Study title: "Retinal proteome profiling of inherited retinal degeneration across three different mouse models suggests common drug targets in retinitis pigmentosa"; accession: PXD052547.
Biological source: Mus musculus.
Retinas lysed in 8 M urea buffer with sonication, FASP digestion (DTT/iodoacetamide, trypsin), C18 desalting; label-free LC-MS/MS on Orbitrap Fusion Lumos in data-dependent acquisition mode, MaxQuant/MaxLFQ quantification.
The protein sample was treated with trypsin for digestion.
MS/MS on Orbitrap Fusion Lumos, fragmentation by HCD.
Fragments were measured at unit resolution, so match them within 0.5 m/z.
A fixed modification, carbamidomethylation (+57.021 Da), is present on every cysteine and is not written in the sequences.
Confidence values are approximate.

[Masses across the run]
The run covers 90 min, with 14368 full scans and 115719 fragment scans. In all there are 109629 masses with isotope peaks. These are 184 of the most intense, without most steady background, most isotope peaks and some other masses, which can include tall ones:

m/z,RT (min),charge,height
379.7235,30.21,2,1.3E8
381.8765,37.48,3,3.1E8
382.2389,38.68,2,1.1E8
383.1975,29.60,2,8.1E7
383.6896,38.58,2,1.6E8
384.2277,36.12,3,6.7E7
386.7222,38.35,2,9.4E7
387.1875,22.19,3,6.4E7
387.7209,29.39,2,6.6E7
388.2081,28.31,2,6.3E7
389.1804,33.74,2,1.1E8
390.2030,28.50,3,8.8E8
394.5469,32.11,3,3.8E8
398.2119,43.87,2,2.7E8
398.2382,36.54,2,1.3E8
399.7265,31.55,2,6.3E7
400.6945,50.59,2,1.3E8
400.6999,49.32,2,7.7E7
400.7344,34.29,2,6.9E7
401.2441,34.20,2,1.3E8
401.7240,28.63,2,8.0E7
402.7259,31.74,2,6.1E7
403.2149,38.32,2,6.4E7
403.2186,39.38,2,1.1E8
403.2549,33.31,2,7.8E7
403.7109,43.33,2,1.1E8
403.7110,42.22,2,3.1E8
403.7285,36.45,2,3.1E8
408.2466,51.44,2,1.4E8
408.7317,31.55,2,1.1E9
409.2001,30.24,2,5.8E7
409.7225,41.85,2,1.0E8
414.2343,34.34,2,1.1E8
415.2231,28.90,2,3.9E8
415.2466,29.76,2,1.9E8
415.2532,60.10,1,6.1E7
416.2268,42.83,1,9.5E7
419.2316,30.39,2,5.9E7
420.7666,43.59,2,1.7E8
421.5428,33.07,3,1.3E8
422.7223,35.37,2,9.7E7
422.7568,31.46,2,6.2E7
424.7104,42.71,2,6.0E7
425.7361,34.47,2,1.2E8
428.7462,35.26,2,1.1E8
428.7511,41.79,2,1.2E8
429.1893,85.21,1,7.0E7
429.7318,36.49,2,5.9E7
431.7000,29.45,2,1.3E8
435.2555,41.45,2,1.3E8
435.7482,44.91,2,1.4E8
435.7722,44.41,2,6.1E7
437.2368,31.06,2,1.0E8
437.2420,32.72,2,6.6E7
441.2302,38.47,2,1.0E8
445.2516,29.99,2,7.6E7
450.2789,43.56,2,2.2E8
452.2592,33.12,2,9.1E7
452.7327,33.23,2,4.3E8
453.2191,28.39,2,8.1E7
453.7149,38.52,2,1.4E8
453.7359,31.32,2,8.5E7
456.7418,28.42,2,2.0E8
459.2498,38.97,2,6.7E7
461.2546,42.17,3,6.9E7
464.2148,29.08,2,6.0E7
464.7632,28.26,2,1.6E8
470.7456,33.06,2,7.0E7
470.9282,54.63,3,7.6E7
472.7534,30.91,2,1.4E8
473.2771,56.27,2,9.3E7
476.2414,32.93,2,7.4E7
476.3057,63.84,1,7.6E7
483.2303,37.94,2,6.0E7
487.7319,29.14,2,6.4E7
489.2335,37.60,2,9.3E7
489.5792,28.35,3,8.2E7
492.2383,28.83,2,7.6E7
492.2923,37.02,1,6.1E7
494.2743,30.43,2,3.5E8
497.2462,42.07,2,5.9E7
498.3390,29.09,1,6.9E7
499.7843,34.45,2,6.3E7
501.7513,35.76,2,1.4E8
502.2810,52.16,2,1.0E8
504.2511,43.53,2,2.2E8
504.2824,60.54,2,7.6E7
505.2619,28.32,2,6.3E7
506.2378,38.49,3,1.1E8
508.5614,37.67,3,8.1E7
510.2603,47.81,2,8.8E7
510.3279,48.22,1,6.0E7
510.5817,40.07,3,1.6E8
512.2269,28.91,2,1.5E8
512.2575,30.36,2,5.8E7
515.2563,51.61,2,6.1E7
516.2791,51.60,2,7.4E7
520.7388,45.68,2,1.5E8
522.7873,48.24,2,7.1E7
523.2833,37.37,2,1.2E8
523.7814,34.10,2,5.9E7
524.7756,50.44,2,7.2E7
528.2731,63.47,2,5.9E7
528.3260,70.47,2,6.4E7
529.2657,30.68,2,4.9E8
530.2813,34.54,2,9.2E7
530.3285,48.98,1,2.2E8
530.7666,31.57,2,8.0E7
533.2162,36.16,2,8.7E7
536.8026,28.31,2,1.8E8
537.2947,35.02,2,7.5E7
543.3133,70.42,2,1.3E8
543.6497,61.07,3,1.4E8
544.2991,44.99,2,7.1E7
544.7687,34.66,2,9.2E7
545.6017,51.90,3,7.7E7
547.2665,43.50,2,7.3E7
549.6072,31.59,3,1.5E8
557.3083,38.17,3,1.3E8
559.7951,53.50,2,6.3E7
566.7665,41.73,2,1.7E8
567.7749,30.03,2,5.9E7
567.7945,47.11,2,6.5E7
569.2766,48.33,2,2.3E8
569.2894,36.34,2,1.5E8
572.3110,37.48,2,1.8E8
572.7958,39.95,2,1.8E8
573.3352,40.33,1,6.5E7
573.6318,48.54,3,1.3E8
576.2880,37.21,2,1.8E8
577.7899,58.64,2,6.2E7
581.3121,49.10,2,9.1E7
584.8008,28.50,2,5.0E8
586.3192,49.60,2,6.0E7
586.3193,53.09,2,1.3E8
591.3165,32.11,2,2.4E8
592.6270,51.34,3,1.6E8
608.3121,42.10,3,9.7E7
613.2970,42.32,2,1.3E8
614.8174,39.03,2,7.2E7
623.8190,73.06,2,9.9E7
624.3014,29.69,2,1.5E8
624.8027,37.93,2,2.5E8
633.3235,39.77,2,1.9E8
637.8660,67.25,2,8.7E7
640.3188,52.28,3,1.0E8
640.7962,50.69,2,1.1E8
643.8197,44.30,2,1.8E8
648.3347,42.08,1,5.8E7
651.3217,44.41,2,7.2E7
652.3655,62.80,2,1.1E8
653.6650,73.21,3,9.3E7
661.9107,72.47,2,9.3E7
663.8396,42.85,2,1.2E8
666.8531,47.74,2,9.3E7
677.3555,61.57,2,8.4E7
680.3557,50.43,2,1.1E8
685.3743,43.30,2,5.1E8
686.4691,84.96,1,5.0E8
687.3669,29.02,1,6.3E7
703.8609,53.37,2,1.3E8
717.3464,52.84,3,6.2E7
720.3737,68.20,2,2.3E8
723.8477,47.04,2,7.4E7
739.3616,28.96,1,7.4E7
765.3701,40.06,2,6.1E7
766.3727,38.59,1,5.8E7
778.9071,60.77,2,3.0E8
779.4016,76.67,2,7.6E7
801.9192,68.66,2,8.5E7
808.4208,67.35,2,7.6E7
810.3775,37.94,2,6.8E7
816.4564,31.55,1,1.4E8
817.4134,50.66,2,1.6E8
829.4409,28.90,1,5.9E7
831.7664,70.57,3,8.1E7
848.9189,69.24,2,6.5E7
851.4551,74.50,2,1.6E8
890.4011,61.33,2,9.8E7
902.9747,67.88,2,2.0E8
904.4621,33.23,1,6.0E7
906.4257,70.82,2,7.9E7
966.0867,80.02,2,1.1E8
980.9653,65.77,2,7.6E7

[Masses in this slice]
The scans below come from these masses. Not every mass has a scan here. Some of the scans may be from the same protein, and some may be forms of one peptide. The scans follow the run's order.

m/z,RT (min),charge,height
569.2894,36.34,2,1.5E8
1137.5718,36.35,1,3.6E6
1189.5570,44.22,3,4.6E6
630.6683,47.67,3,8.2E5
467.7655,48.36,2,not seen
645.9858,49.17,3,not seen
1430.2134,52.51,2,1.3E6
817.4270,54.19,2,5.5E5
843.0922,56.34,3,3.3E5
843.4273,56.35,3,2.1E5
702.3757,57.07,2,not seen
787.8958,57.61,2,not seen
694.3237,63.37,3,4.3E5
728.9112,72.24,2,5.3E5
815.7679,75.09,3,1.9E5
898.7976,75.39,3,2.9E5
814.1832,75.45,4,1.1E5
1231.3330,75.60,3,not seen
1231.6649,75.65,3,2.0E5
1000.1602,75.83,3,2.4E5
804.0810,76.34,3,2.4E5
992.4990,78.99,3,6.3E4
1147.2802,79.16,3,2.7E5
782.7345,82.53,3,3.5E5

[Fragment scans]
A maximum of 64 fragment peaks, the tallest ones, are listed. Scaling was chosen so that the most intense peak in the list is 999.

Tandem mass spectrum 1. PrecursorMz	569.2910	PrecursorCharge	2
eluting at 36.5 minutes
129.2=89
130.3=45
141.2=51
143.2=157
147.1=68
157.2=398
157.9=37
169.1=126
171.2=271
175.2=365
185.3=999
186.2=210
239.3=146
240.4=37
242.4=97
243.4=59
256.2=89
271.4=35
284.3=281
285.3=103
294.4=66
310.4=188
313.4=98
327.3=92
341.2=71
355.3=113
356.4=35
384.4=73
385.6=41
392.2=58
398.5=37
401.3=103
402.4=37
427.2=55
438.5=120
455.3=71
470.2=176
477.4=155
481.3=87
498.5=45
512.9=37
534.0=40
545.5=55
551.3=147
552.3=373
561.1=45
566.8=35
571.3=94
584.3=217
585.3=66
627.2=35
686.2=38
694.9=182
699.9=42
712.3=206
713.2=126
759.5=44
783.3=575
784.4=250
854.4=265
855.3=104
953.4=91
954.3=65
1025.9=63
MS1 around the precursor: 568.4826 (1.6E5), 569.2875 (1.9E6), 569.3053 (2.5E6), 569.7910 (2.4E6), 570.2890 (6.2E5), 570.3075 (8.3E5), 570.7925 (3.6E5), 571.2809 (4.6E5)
Hits:
1. IAVAAQNCYK	very strong
Source protein: Triosephosphate isomerase (Tpi1, P17751)
Assignments: 129.2 y1-H2O+ | 147.1 y1+ | 157.2 a2+ | 185.3 b2+ | 256.2 a3+ | 284.3 b3+ | 327.3 a4+ | 355.3 b4+ | 356.4 b4+ M+1 | 392.2 y6++ | 470.2 y3+ | 477.4 y8++ | 512.9 y9++ | 584.3 y4+ | 585.3 y4+ M+1 | 712.3 y5+ | 783.3 y6+ | 784.4 y6+ M+1 | 854.4 y7+ | 855.3 y7+ M+1 | 953.4 y8+ | 954.3 y8+ M+1

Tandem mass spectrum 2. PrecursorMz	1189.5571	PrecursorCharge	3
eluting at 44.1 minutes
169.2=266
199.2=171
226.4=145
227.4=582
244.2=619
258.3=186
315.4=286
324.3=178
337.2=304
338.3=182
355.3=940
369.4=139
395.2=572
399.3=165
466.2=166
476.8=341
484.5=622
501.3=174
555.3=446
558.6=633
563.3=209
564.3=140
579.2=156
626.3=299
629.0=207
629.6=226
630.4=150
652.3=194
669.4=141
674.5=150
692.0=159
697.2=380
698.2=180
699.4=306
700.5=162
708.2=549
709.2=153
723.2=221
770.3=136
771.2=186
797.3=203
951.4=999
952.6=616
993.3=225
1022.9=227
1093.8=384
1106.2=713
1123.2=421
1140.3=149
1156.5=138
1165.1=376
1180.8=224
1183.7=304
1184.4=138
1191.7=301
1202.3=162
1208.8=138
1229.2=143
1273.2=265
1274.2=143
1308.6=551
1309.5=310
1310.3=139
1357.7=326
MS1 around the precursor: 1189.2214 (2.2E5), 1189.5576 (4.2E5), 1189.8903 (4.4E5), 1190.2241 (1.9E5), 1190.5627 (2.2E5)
Hits:
1. AEPEKSEGAAEEQPEPAPAPEQEAAAPGPAAGGEAPK with an M+1 precursor	very weak
2. AEPEKSEGAAEEQPEPAPAPEQ(deam)EAAAPGPAAGGEAPK	very weak
3. AEPEKSEGAAEEQ(deam)PEPAPAPEQEAAAPGPAAGGEAPK	very weak
Source protein: Brain acid soluble protein 1 (Basp1, Q91XV3), if the peptide is right
Assignments (top candidate): 244.2 y2+ | 315.4 y3+ | 399.3 y9++ or a4+ | 501.3 y5+ | 555.3 b5+ | 558.6 y6+ | 629.6 y7+ | 951.4 y11+ or b19-H2O++ | 1022.9 y12+ | 1093.8 y13+

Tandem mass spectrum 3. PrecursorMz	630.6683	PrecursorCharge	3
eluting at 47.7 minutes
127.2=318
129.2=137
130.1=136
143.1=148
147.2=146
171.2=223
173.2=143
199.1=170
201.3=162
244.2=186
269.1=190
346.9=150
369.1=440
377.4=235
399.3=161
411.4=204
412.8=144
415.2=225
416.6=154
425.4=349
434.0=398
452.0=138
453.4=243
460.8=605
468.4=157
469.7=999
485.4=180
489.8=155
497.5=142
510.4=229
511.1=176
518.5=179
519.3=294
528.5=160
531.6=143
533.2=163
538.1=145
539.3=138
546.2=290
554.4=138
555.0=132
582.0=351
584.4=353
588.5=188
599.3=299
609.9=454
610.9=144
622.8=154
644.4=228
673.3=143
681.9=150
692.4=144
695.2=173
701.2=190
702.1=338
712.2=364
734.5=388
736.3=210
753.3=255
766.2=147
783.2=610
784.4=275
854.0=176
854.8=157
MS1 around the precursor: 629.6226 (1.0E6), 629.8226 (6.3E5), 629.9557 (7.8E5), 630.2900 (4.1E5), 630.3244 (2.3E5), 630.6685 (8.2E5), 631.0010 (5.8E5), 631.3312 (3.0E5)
Hits:
1. QKLDPK(carb)IAVAAQNCYK	very weak
2. QK(carb)LDPKIAVAAQNCYK	very weak
Source protein: Triosephosphate isomerase (Tpi1, P17751), if the peptide is right
Assignments (top candidate): 129.2 b2++ | 377.4 b6++ | 469.7 b8++ | 554.4 b10++ | 584.4 y4+ | 695.2 y5-NH3+ | 712.2 y5+ | 736.3 b6-NH3+ | 753.3 b6+ | 766.2 y6-NH3+ | 783.2 y6+ | 784.4 y6+ M+1

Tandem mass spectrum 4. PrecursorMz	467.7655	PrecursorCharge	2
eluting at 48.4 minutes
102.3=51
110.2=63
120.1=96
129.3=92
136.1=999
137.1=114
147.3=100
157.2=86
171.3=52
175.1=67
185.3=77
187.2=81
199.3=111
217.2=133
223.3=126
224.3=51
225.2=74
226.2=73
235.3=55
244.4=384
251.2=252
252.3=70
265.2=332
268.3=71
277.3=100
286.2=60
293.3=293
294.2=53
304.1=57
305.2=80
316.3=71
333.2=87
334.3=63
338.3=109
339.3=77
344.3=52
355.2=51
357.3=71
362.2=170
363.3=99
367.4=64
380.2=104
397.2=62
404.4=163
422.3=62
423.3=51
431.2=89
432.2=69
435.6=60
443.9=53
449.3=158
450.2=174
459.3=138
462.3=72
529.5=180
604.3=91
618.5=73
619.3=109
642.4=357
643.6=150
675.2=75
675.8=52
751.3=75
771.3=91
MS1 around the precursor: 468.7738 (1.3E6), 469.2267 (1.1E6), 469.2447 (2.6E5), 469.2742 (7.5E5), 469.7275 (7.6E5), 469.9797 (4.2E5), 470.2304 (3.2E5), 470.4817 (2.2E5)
Hits:
1. YEITAIPK	very strong
Source protein: Nucleoredoxin-like protein 2 (Nxnl2, Q9D531)
Assignments: 129.3 y1-H2O+ | 147.3 y1+ | 244.4 y2+ | 265.2 a2+ | 293.3 b2+ | 357.3 y3+ | 529.5 y5+ | 642.4 y6+ | 643.6 y6+ M+1

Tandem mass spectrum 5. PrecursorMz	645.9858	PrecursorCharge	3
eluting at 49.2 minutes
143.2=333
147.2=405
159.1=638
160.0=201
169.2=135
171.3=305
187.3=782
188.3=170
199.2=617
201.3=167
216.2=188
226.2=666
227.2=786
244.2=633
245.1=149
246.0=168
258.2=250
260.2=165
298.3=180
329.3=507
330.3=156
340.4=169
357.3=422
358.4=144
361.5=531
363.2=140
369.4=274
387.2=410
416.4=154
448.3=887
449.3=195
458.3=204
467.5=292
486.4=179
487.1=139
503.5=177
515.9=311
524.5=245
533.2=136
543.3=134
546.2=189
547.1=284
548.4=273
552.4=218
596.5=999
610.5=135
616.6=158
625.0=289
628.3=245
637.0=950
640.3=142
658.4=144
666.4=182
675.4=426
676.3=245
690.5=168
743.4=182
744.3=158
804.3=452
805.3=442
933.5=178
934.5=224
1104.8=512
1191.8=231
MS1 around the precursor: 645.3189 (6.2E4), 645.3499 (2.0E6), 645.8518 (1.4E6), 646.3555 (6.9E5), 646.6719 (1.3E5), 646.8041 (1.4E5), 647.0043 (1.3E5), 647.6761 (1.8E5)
Hits:
1. EDELWASFLNDVGPKSK with an M+1 precursor	very weak
2. PQNKCDDLDRFVMVAK	very weak
Source protein: Craniofacial development protein 1 (Cfdp1, O88271), if the peptide is right
Assignments (top candidate): 147.2 y1+ | 159.1 immonium W | 216.2 y2-H2O+ | 227.2 b2-H2O+ | 369.4 y10+++ | 546.2 b9++ | 596.5 y11++ | 1104.8 y10+ | 1191.8 y11+

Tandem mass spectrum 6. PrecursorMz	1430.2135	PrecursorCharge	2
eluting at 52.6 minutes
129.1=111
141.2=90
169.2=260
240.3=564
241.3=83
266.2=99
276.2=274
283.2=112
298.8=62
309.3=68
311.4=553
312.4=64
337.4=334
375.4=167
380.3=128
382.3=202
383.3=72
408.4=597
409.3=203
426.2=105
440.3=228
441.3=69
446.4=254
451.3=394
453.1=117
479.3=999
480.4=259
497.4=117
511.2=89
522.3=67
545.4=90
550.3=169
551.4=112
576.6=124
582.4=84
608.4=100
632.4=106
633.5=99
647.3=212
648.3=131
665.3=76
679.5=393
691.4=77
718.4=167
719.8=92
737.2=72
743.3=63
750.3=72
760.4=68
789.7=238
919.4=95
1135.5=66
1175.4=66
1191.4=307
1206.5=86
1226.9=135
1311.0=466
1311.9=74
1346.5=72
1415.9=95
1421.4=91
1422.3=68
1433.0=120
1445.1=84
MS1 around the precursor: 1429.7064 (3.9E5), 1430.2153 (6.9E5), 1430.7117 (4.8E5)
Hits:
1. APAPAAPAAAEPQAEAPAAAASSEQSVAVKE with an M+1 precursor	weak
2. APAPAAPAAAEPQ(deam)AEAPAAAASSEQSVAVKE	very weak
Source protein: Brain acid soluble protein 1 (Basp1, Q91XV3), if the peptide is right
Assignments (top candidate): 141.2 a2+ | 169.2 b2+ | 240.3 b3+ | 276.2 y2+ | 309.3 a4+ | 337.4 b4+ | 375.4 y3+ | 380.3 a5+ | 408.4 b5+ | 409.3 b5+ M+1 | 446.4 y4+ | 451.3 a6+ | 479.3 b6+ | 480.4 b6+ M+1 | 545.4 y5+ | 576.6 b7+ | 632.4 y6+ | 647.3 b8+ | 718.4 b9+ | 743.3 y7-NH3+ | 760.4 y7+ | 789.7 b10+ | 1445.1 y15+

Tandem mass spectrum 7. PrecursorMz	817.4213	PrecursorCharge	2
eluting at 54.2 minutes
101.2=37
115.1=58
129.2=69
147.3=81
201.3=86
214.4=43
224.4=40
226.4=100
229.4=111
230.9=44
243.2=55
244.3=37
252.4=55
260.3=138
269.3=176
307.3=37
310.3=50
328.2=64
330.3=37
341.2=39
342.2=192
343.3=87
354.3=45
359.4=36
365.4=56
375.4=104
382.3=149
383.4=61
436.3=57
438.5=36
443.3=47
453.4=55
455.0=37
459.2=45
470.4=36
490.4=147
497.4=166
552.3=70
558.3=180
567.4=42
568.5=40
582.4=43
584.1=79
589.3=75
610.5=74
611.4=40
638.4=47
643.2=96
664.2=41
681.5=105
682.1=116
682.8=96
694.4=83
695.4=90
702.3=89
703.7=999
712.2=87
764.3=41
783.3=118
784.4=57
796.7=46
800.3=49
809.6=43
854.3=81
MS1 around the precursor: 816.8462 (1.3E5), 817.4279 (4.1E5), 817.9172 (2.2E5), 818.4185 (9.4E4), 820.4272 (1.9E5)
Against scan 1, the neutral mass is about 496.26 Da heavier. Shared peaks include scan 1's y1+, y4+, y5+, y6+ and y7+. Shifted by that mass: that scan's b2+ to 681.5 (b6+ here).
Hits:
1. LDPK(carb)IAVAAQNCYK	strong
Source protein: Triosephosphate isomerase (Tpi1, P17751)
Assignments: 147.3 y1+ | 201.3 a2+ | 310.3 y2+ | 497.4 b4+ | 582.4 a5+ | 584.1 y4+ | 610.5 b5+ | 681.5 b6+ | 694.4 y5-H2O+ | 703.7 y12++ | 712.2 y5+ | 783.3 y6+ | 784.4 y6+ M+1 | 854.3 y7+

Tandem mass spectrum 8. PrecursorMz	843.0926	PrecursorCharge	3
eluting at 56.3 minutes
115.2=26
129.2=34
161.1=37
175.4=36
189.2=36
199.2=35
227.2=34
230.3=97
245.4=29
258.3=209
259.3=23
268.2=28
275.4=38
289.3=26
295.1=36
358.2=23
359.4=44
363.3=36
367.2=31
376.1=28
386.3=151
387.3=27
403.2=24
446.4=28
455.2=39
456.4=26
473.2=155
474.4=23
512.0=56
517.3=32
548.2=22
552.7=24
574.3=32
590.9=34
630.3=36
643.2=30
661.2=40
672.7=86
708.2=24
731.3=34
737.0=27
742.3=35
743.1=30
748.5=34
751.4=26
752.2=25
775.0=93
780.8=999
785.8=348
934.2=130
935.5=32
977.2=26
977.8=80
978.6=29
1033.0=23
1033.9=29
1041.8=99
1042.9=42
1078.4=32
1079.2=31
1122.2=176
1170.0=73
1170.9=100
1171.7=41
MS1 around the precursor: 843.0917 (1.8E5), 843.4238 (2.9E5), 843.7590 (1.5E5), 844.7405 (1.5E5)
Hits:
1. TSPCQSPTVPEYSAPSLPIRPSR	very strong
Source protein: Synaptojanin-1 (Synj1, Q8CHC4)
Assignments: 161.1 a2+ | 175.4 y1+ | 189.2 b2+ | 258.3 a3+ or y4++ | 268.2 b3-H2O+ | 359.4 y3+ | 446.4 b4+ | 574.3 b5+ | 661.2 b6+ | 672.7 y12++ | 737.0 y13++ | 780.8 y21+++ | 785.8 y14++ | 934.2 y17++ | 977.8 y18++ | 1041.8 y19++

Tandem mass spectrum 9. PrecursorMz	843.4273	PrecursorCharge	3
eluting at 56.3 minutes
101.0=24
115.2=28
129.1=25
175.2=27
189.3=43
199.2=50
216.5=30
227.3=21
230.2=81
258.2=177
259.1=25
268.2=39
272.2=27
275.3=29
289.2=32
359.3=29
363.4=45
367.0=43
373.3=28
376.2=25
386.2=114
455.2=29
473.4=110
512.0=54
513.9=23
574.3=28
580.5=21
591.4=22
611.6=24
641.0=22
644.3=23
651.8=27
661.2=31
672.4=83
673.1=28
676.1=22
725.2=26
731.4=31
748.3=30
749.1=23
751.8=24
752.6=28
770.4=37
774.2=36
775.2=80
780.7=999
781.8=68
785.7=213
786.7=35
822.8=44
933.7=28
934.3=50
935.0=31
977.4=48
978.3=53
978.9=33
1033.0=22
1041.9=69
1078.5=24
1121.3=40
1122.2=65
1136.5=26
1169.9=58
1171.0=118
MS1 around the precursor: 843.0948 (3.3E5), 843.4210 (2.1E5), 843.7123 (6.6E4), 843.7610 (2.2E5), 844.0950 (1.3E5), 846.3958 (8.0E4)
Hits:
1. TSPCQSPTVPEYSAPSLPIRPSR with an M+1 precursor	strong
Source protein: Synaptojanin-1 (Synj1, Q8CHC4)
Assignments: 175.2 y1+ | 189.3 b2+ | 258.2 a3+ or y4++ | 268.2 b3-H2O+ | 359.3 y3+ | 574.3 b5+ | 644.3 b6-NH3+ | 661.2 b6+ | 672.4 y12++ | 780.7 y21+++ | 785.7 y14++

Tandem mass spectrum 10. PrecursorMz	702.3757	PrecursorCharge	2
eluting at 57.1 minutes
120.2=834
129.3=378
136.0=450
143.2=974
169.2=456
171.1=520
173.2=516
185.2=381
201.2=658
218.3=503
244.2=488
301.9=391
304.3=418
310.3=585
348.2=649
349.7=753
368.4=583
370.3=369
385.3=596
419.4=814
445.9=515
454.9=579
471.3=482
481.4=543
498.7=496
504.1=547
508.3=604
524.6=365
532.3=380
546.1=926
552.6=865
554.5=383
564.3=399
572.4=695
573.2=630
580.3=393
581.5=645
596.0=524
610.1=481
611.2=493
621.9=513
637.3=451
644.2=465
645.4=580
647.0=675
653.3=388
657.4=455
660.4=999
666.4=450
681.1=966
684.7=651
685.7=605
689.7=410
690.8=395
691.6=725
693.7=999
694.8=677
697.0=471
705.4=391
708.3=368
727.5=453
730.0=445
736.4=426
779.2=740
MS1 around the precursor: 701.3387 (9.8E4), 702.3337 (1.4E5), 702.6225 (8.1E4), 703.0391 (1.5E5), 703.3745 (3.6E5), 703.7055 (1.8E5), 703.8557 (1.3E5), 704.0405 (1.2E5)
Hits:
1. GGVK(carb)IVFSPEEAK	strong
Source protein: Succinate--CoA ligase [ADP-forming] subunit beta, mitochondrial (Sucla2, Q9Z2I9)
Assignments: 120.2 immonium F | 218.3 y2+ | 385.3 b4+ | 660.4 y6+ | 693.7 prec-H2O++

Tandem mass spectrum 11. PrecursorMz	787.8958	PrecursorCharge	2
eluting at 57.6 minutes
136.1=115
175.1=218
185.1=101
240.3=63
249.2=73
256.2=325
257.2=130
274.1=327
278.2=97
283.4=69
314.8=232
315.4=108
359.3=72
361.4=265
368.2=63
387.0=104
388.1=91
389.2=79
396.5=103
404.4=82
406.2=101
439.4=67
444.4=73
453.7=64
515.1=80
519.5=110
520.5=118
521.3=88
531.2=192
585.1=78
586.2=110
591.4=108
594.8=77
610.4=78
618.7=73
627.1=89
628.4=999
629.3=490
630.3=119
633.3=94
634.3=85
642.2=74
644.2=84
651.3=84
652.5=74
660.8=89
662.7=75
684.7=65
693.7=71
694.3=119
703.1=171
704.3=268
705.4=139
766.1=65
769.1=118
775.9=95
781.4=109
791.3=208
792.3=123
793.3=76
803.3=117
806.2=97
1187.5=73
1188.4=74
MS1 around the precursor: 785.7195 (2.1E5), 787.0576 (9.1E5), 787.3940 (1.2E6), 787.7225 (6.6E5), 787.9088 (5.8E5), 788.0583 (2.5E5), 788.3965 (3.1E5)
Hits:
1. DSAIQQ(deam)QVANLQMK	moderate
2. DSAIQ(deam)QQVANLQMK	very weak
3. DSAIQQQ(deam)VANLQMK	very weak
Source protein: Cytoplasmic dynein 1 heavy chain 1 (Dync1h1, Q9JHU4)
Assignments (top candidate): 175.1 a2+ | 185.1 b2-H2O+ | 256.2 b3-H2O+ | 274.1 b3+ | 278.2 y2+ | 359.3 a4+ | 387.0 b4+ | 406.2 y3+ | 515.1 b5+ | 519.5 y4+ | 594.8 y10++ | 627.1 b6-NH3+ | 633.3 y5+ | 644.2 b6+ | 651.3 y11++ | 704.3 y6+ | 705.4 y6+ M+1 | 803.3 y7+ | 1188.4 y10+

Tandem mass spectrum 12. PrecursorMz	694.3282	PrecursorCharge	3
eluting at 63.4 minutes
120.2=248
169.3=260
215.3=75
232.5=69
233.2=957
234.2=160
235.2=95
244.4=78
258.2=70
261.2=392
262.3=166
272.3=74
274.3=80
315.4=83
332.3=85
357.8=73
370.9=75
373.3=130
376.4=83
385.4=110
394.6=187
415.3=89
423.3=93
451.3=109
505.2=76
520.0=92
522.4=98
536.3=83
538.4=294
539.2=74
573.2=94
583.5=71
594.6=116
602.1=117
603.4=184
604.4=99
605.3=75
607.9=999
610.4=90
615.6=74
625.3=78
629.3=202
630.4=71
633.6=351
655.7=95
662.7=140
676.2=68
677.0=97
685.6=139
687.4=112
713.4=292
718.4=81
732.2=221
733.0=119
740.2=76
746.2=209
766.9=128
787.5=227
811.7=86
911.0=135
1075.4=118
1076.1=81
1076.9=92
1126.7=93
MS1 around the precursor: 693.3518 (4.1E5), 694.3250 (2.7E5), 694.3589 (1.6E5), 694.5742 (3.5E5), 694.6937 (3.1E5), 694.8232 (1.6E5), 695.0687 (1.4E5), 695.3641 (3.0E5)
Hits: unidentified

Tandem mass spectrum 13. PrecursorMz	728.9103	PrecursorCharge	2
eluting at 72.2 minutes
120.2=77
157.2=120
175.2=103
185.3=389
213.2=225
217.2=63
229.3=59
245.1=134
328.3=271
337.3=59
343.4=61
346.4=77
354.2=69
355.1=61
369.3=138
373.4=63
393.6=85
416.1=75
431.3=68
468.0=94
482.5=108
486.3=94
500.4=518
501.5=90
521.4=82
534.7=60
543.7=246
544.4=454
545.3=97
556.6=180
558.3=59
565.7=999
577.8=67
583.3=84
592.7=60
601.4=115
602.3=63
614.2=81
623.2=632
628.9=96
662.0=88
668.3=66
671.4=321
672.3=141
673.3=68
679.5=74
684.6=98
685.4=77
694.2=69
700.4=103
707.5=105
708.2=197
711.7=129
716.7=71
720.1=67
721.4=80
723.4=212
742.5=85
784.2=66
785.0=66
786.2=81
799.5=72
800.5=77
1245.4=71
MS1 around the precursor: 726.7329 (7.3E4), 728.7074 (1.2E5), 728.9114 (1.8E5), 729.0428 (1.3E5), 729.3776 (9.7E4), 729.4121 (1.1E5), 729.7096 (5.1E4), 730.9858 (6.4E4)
Hits:
1. WQKTGNAVRAIGR	very strong
Source protein: Myosin light chain kinase, smooth muscle (Mylk, Q6PDN3)
Assignments: 157.2 y1-H2O+ | 175.2 y1+ | 328.3 y3-NH3+ | 521.4 b9++ | 544.4 b4+ | 545.3 b4+ M+1 | 583.3 b5-H2O+ | 601.4 b5+ | 671.4 y6+ | 672.3 y6+ M+1 | 720.1 prec-H2O++ | 742.5 y7+

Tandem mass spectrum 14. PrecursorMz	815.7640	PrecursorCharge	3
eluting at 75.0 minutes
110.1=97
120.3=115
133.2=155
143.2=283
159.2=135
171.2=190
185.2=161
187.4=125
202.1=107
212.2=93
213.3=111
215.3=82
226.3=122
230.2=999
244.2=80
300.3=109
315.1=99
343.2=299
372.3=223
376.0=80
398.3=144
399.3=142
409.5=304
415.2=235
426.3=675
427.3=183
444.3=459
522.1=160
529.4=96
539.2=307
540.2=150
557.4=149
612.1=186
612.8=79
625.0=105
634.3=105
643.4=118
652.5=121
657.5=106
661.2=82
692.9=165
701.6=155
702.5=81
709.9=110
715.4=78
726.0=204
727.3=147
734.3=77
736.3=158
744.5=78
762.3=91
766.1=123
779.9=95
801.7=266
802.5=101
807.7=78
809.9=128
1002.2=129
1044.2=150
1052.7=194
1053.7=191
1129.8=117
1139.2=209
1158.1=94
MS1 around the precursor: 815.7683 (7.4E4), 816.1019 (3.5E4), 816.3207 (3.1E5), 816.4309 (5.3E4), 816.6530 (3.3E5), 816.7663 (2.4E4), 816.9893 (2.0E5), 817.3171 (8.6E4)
Hits:
1. TLSLHEYLSMELLQEAGVSVPK with an M+1 precursor	weak
Source protein: Succinate--CoA ligase [ADP-forming] subunit beta, mitochondrial (Sucla2, Q9Z2I9), if the peptide is right
Assignments: 110.1 immonium H | 215.3 b2+ | 244.2 y2+ | 343.2 y3+ | 415.2 b4+ | 529.4 y5+ | 657.5 y7+ | 715.4 y19+++ | 744.5 y14++ | 766.1 b13++

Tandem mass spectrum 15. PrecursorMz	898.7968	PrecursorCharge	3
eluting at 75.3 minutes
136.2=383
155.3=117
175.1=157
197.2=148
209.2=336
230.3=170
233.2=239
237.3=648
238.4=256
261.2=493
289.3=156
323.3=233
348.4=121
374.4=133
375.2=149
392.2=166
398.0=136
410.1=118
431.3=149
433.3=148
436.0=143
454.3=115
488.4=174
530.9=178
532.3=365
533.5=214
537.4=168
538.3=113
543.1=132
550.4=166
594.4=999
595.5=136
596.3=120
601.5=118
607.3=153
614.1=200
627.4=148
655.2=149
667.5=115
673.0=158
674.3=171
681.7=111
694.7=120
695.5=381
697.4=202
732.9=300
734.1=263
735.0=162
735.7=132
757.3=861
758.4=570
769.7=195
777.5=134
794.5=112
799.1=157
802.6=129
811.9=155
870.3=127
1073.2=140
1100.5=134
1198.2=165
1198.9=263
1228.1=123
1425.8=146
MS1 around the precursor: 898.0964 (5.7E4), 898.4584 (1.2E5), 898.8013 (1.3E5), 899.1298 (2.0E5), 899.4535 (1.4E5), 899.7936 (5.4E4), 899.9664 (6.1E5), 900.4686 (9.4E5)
Hits:
1. HVPVVYVDYPGPASLTQ(deam)IYGTFNR	weak
2. HVPVVYVDYPGPASLTQIYGTFNR with an M+1 precursor	very weak
Source protein: Cytoplasmic dynein 1 heavy chain 1 (Dync1h1, Q9JHU4)
Assignments (top candidate): 136.2 immonium Y | 175.1 y1+ | 209.2 a2+ | 237.3 b2+ | 289.3 y2+ | 348.4 b6++ | 398.0 b7++ | 433.3 b4+ | 436.0 y7++ or y3+ | 532.3 b5+ | 537.4 y4+ | 594.4 y5+ | 595.5 y5+ M+1 | 614.1 b11++ | 667.5 a6+ | 695.5 b6+ | 757.3 y6+ | 794.5 b7+ | 811.9 y15++ | 870.3 y7+ | 1073.2 y19-H2O++ | 1100.5 y9+

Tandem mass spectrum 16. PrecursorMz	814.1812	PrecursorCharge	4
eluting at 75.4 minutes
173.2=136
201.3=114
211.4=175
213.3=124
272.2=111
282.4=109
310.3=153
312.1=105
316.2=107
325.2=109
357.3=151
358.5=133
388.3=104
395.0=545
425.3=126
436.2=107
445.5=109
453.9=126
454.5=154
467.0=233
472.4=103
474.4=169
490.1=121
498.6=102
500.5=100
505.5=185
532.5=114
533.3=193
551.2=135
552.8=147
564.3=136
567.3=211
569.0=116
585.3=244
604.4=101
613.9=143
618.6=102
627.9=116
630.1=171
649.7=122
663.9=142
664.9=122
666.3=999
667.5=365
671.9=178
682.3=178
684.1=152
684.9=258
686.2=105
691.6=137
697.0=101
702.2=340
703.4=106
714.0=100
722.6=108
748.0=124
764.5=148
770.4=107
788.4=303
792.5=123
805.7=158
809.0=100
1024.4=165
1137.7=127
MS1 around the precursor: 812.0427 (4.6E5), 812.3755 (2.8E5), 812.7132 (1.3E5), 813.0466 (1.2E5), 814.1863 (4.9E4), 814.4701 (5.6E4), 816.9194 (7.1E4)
Hits:
1. LQDPLVPIAAPTMPPSGPQPNLETPPQPPPR with an M+1 precursor	moderate
2. LQDPLVPIAAPTMPPSGPQ(deam)PNLETPPQPPPR	very weak
Source protein: Synaptojanin-1 (Synj1, Q8CHC4), if the peptide is right
Assignments (top candidate): 272.2 y2+ | 357.3 b3+ | 395.0 y7++ | 436.2 b4-H2O+ | 567.3 b5+ | 666.3 b6+ | 671.9 y12++ | 770.4 y7-H2O+ | 788.4 y7+

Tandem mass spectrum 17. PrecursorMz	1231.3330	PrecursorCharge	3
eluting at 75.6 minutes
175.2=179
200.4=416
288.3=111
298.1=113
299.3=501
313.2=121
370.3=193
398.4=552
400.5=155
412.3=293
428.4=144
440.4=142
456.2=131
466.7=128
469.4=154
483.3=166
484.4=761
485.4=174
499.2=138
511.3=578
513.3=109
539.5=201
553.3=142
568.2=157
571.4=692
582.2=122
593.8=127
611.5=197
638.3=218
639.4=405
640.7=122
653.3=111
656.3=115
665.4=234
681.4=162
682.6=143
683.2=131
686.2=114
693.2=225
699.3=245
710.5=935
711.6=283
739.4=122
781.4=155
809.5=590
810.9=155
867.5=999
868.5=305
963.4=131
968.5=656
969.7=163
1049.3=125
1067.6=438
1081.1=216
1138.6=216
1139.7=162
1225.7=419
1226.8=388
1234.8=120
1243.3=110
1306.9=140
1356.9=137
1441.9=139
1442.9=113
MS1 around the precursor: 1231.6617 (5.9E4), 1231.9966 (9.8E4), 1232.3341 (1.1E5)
Hits:
1. AQVVLQAVTAVQTANTPLSGTTVSESAVTPAQSPVLR	very strong
Source protein: Polypyrimidine tract-binding protein 2 (Ptbp2, Q91Z31)
Assignments: 175.2 y1+ | 288.3 y2+ | 299.3 b3+ | 370.3 y3-NH3+ or a4+ | 398.4 b4+ | 483.3 a5+ | 484.4 y4+ | 485.4 y4+ M+1 | 511.3 b5+ | 571.4 y5+ | 611.5 a6+ | 639.4 b6+ | 681.4 y6-H2O+ | 699.3 y6+ | 710.5 b7+ | 711.6 b7+ M+1 | 809.5 b8+ | 867.5 y8+ | 868.5 y8+ M+1 | 968.5 y9+ | 969.7 y9+ M+1 | 1049.3 y21++ | 1067.6 y10+ | 1138.6 y11+ | 1139.7 y11+ M+1 | 1225.7 y12+ | 1226.8 y12+ M+1 | 1306.9 y26++ | 1441.9 y14+ | 1442.9 y14+ M+1

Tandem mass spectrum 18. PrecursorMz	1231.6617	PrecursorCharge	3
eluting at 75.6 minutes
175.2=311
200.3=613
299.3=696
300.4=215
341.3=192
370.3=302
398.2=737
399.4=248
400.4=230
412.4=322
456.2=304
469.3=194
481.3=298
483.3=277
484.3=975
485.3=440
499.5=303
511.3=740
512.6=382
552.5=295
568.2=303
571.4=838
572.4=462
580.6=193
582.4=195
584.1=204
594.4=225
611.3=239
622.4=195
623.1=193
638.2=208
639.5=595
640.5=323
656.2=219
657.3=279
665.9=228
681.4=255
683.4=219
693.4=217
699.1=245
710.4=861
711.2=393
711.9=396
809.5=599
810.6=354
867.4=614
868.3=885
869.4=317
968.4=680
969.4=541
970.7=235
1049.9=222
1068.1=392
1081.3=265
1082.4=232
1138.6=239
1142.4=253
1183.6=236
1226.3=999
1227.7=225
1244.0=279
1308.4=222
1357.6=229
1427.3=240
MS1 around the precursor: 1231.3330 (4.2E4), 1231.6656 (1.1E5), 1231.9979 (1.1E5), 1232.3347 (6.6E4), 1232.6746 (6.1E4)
Hits:
1. AQVVLQ(deam)AVTAVQTANTPLSGTTVSESAVTPAQSPVLR	very weak
2. AQVVLQAVTAVQTAN(deam)TPLSGTTVSESAVTPAQSPVLR	very weak
3. AQVVLQAVTAVQTANTPLSGTTVSESAVTPAQSPVLR with an M+1 precursor	very weak
4. AQVVLQAVTAVQ(deam)TANTPLSGTTVSESAVTPAQSPVLR	very weak
Source protein: Polypyrimidine tract-binding protein 2 (Ptbp2, Q91Z31), if the peptide is right
Assignments (top candidate): 175.2 y1+ | 200.3 b2+ | 299.3 b3+ | 398.2 b4+ | 399.4 b4+ M+1 | 483.3 a5+ | 484.3 y4+ | 511.3 b5+ | 571.4 y5+ | 622.4 b6-H2O+ | 681.4 y6-H2O+ | 683.4 a7+ | 693.4 b7-H2O+ | 867.4 y8+ | 968.4 y9+ | 1138.6 y11+

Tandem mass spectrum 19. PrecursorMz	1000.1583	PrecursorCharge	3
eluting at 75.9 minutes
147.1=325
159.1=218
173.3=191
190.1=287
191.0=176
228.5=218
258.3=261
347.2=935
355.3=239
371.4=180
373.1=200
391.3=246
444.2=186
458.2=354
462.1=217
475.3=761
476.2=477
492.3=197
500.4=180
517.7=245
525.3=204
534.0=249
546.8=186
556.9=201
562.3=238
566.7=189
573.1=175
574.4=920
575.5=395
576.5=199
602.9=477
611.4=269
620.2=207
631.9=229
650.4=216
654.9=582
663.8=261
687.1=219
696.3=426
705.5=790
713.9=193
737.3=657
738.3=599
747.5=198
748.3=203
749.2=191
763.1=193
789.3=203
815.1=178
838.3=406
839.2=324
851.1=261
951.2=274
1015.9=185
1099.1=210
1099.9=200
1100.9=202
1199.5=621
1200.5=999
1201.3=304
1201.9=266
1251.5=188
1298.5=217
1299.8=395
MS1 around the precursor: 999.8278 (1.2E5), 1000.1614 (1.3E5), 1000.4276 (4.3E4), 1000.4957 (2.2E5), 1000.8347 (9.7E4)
Hits:
1. QELEQHSVDTASTSDAVTFITYVQSLK with an M+1 precursor	weak
2. QELEQ(deam)HSVDTASTSDAVTFITYVQSLK	very weak
Source protein: Cytoplasmic dynein 1 heavy chain 1 (Dync1h1, Q9JHU4), if the peptide is right
Assignments (top candidate): 147.1 y1+ | 347.2 y3+ | 475.3 y4+ | 534.0 b9++ | 574.4 y5+ | 575.5 y5+ M+1 | 713.9 b13++ | 737.3 y6+ | 748.3 b6-NH3+ or b14-H2O++ | 815.1 b15++ | 838.3 y7+ | 1199.5 y10+ | 1298.5 y11+

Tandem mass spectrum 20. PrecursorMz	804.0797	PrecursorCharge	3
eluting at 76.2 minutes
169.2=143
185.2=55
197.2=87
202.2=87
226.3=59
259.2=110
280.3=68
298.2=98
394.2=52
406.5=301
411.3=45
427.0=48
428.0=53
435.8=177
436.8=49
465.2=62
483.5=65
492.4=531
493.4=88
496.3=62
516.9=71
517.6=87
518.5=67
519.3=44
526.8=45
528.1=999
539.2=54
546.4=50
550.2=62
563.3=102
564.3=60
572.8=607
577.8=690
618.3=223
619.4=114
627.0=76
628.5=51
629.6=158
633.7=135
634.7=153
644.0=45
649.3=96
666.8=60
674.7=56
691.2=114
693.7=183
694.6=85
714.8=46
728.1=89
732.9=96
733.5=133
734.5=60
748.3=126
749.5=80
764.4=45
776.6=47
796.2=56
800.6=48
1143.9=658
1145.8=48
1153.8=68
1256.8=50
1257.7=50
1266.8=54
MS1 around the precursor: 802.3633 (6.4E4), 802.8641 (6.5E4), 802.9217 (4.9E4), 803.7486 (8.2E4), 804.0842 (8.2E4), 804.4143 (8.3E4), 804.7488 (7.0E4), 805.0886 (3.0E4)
Hits:
1. NSGM(ox)PPGAAAIAVLPVTLDTPMNR with an M+1 precursor	moderate
Source protein: Dihydropteridine reductase (Qdpr, Q8BVI4), if the peptide is right
Assignments: 185.2 b2-NH3+ | 202.2 b2+ | 259.2 b3+ | 406.5 b4+ | 435.8 b10++ | 492.4 b11++ | 517.6 y4+ | 528.1 b12++ | 572.8 y10++ | 618.3 y5+ | 619.4 y5+ M+1 | 633.7 b14++ | 733.5 y6+ | 734.5 y6+ M+1 | 1143.9 y10+ | 1153.8 b13+ | 1256.8 y11+ | 1266.8 b14+

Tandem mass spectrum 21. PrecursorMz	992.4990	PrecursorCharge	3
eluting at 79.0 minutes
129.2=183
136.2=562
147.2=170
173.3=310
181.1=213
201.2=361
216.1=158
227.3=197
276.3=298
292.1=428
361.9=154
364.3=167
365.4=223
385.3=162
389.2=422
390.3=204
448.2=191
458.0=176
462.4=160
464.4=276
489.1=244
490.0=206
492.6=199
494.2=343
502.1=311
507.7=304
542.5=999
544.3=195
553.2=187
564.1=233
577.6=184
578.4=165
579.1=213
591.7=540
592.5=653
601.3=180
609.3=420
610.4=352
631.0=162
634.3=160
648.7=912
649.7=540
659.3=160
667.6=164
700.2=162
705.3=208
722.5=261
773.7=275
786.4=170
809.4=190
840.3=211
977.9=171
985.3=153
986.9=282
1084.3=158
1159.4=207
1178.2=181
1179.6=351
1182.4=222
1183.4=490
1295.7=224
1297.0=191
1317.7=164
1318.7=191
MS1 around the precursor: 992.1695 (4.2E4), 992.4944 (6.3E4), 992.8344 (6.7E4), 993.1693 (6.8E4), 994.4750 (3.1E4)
Hits:
1. LGRPSLSSEVGVIICDISNPASLDEM(ox)AK with an M+1 precursor	very weak
2. LGRPSLSSEVGVIICDISN(deam)PASLDEM(ox)AK	very weak
Source protein: Saccharopine dehydrogenase-like oxidoreductase (Sccpdh, Q8R127), if the peptide is right
Assignments (top candidate): 147.2 y1+ | 361.9 y6++ | 365.4 y3+ | 464.4 b9++ | 494.2 y4+ | 542.5 b11++ | 591.7 b12++ | 609.3 y5+ | 648.7 b13++ | 705.3 y6-NH3+ or b14++ | 722.5 y6+ | 809.4 y7+ | 840.3 y15++ | 1183.4 b23++ | 1295.7 b13+

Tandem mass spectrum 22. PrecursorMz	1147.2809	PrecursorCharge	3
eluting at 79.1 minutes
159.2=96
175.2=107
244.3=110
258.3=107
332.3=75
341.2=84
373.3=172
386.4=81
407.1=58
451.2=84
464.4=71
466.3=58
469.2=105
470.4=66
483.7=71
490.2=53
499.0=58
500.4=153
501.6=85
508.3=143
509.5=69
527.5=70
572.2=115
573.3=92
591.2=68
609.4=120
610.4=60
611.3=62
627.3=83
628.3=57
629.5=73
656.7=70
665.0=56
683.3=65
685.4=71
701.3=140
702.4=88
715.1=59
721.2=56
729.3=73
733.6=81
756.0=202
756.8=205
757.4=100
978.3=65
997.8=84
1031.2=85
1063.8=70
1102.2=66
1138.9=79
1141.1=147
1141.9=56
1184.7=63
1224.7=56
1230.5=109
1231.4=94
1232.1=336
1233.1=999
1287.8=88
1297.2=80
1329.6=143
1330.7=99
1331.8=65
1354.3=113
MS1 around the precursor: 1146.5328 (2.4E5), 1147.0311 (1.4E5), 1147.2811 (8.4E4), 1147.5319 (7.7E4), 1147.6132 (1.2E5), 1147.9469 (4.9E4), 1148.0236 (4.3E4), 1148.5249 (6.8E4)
Hits:
1. YSVTGPGADQPPTGIFIINPISGQLSVTKPLDR with an M+1 precursor	moderate
2. YSVTGPGADQPPTGIFIIN(deam)PISGQLSVTKPLDR	very weak
Source protein: Cadherin-2 (Cdh2, P15116)
Assignments (top candidate): 175.2 y1+ | 332.3 b3-H2O+ | 451.2 b4+ | 490.2 b5-H2O+ | 500.4 y4+ | 508.3 b5+ | 729.3 y6+ | 733.6 b8+ | 756.0 y14++ | 757.4 y21+++ | 1063.8 y31+++ | 1141.1 prec-H2O+++ | 1232.1 y23++

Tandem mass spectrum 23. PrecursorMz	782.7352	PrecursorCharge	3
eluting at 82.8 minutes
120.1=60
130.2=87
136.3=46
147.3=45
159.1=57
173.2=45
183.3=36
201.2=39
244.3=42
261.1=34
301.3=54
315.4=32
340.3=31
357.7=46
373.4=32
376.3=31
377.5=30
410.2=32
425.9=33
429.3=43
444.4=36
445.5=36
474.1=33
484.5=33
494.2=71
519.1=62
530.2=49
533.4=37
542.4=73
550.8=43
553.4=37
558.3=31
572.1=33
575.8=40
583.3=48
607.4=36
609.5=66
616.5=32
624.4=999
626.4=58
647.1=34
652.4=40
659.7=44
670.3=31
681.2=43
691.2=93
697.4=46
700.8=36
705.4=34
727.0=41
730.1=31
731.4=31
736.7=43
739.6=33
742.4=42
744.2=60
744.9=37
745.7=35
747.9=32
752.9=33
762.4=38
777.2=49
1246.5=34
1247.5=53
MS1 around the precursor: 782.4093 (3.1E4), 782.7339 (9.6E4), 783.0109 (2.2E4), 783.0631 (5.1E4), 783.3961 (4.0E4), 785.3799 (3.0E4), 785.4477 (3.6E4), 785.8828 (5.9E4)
Hits:
1. SLIEQCSAPLPPSIFMELANK with an M+1 precursor	very weak
Source protein: Farnesyl pyrophosphate synthase (Fdps, Q920E5), if the peptide is right
Assignments: 120.1 immonium F | 130.2 y1-NH3+ | 173.2 a2+ | 201.2 b2+ | 261.1 y2+ | 691.2 b13++ | 705.4 y6+ | 731.4 b6+ | 1246.5 y11+

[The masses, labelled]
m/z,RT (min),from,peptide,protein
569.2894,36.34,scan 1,IAVAAQNCYK,Tpi1
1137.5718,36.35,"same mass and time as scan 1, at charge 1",IAVAAQNCYK,Tpi1
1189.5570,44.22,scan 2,AEPEKSEGAAEEQPEPAPAPEQEAAAPGPAAGGEAPK with an M+1 precursor (only a guess),"Basp1, if the peptide is right"
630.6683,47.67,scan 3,QKLDPK(carb)IAVAAQNCYK (only a guess),"Tpi1, if the peptide is right"
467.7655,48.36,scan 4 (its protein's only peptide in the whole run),YEITAIPK,Nxnl2 (rests on one peptide)
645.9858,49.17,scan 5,EDELWASFLNDVGPKSK with an M+1 precursor (only a guess),"Cfdp1, if the peptide is right"
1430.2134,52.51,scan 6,APAPAAPAAAEPQAEAPAAAASSEQSVAVKE with an M+1 precursor (uncertain),"Basp1, if the peptide is right"
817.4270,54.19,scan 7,LDPK(carb)IAVAAQNCYK,Tpi1
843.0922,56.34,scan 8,TSPCQSPTVPEYSAPSLPIRPSR,Synj1
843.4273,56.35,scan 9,TSPCQSPTVPEYSAPSLPIRPSR with an M+1 precursor,Synj1
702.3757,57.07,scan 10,GGVK(carb)IVFSPEEAK,Sucla2
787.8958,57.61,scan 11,DSAIQQ(deam)QVANLQMK (site uncertain),Dync1h1
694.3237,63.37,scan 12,no label,-
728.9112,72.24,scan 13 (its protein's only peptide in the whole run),WQKTGNAVRAIGR,Mylk (rests on one peptide)
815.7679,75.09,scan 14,TLSLHEYLSMELLQEAGVSVPK with an M+1 precursor (only a guess),"Sucla2, if the peptide is right"
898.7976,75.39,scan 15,HVPVVYVDYPGPASLTQ(deam)IYGTFNR (uncertain),Dync1h1
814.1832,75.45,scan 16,LQDPLVPIAAPTMPPSGPQPNLETPPQPPPR with an M+1 precursor (uncertain),"Synj1, if the peptide is right"
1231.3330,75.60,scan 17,AQVVLQAVTAVQTANTPLSGTTVSESAVTPAQSPVLR,Ptbp2
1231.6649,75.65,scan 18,AQVVLQ(deam)AVTAVQTANTPLSGTTVSESAVTPAQSPVLR (only a guess),"Ptbp2, if the peptide is right"
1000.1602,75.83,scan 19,QELEQHSVDTASTSDAVTFITYVQSLK with an M+1 precursor (only a guess),"Dync1h1, if the peptide is right"
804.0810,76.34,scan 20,NSGM(ox)PPGAAAIAVLPVTLDTPMNR with an M+1 precursor (uncertain),"Qdpr, if the peptide is right"
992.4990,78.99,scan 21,LGRPSLSSEVGVIICDISNPASLDEM(ox)AK with an M+1 precursor (only a guess),"Sccpdh, if the peptide is right"
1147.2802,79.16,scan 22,YSVTGPGADQPPTGIFIINPISGQLSVTKPLDR with an M+1 precursor (modification uncertain),Cdh2
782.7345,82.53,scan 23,SLIEQCSAPLPPSIFMELANK with an M+1 precursor (only a guess),"Fdps, if the peptide is right"

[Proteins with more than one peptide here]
- Scans 1 and 7: 2 peptides of Triosephosphate isomerase (Tpi1, P17751). These scans cover residues 56-69 of its 249 residues. Scan 3 may belong here too.
- Scans 11 and 15: 2 peptides of Cytoplasmic dynein 1 heavy chain 1 (Dync1h1, Q9JHU4). These scans cover residues 1227-1240 and 2728-2751 of its 4644 residues. Scan 19 may belong here too.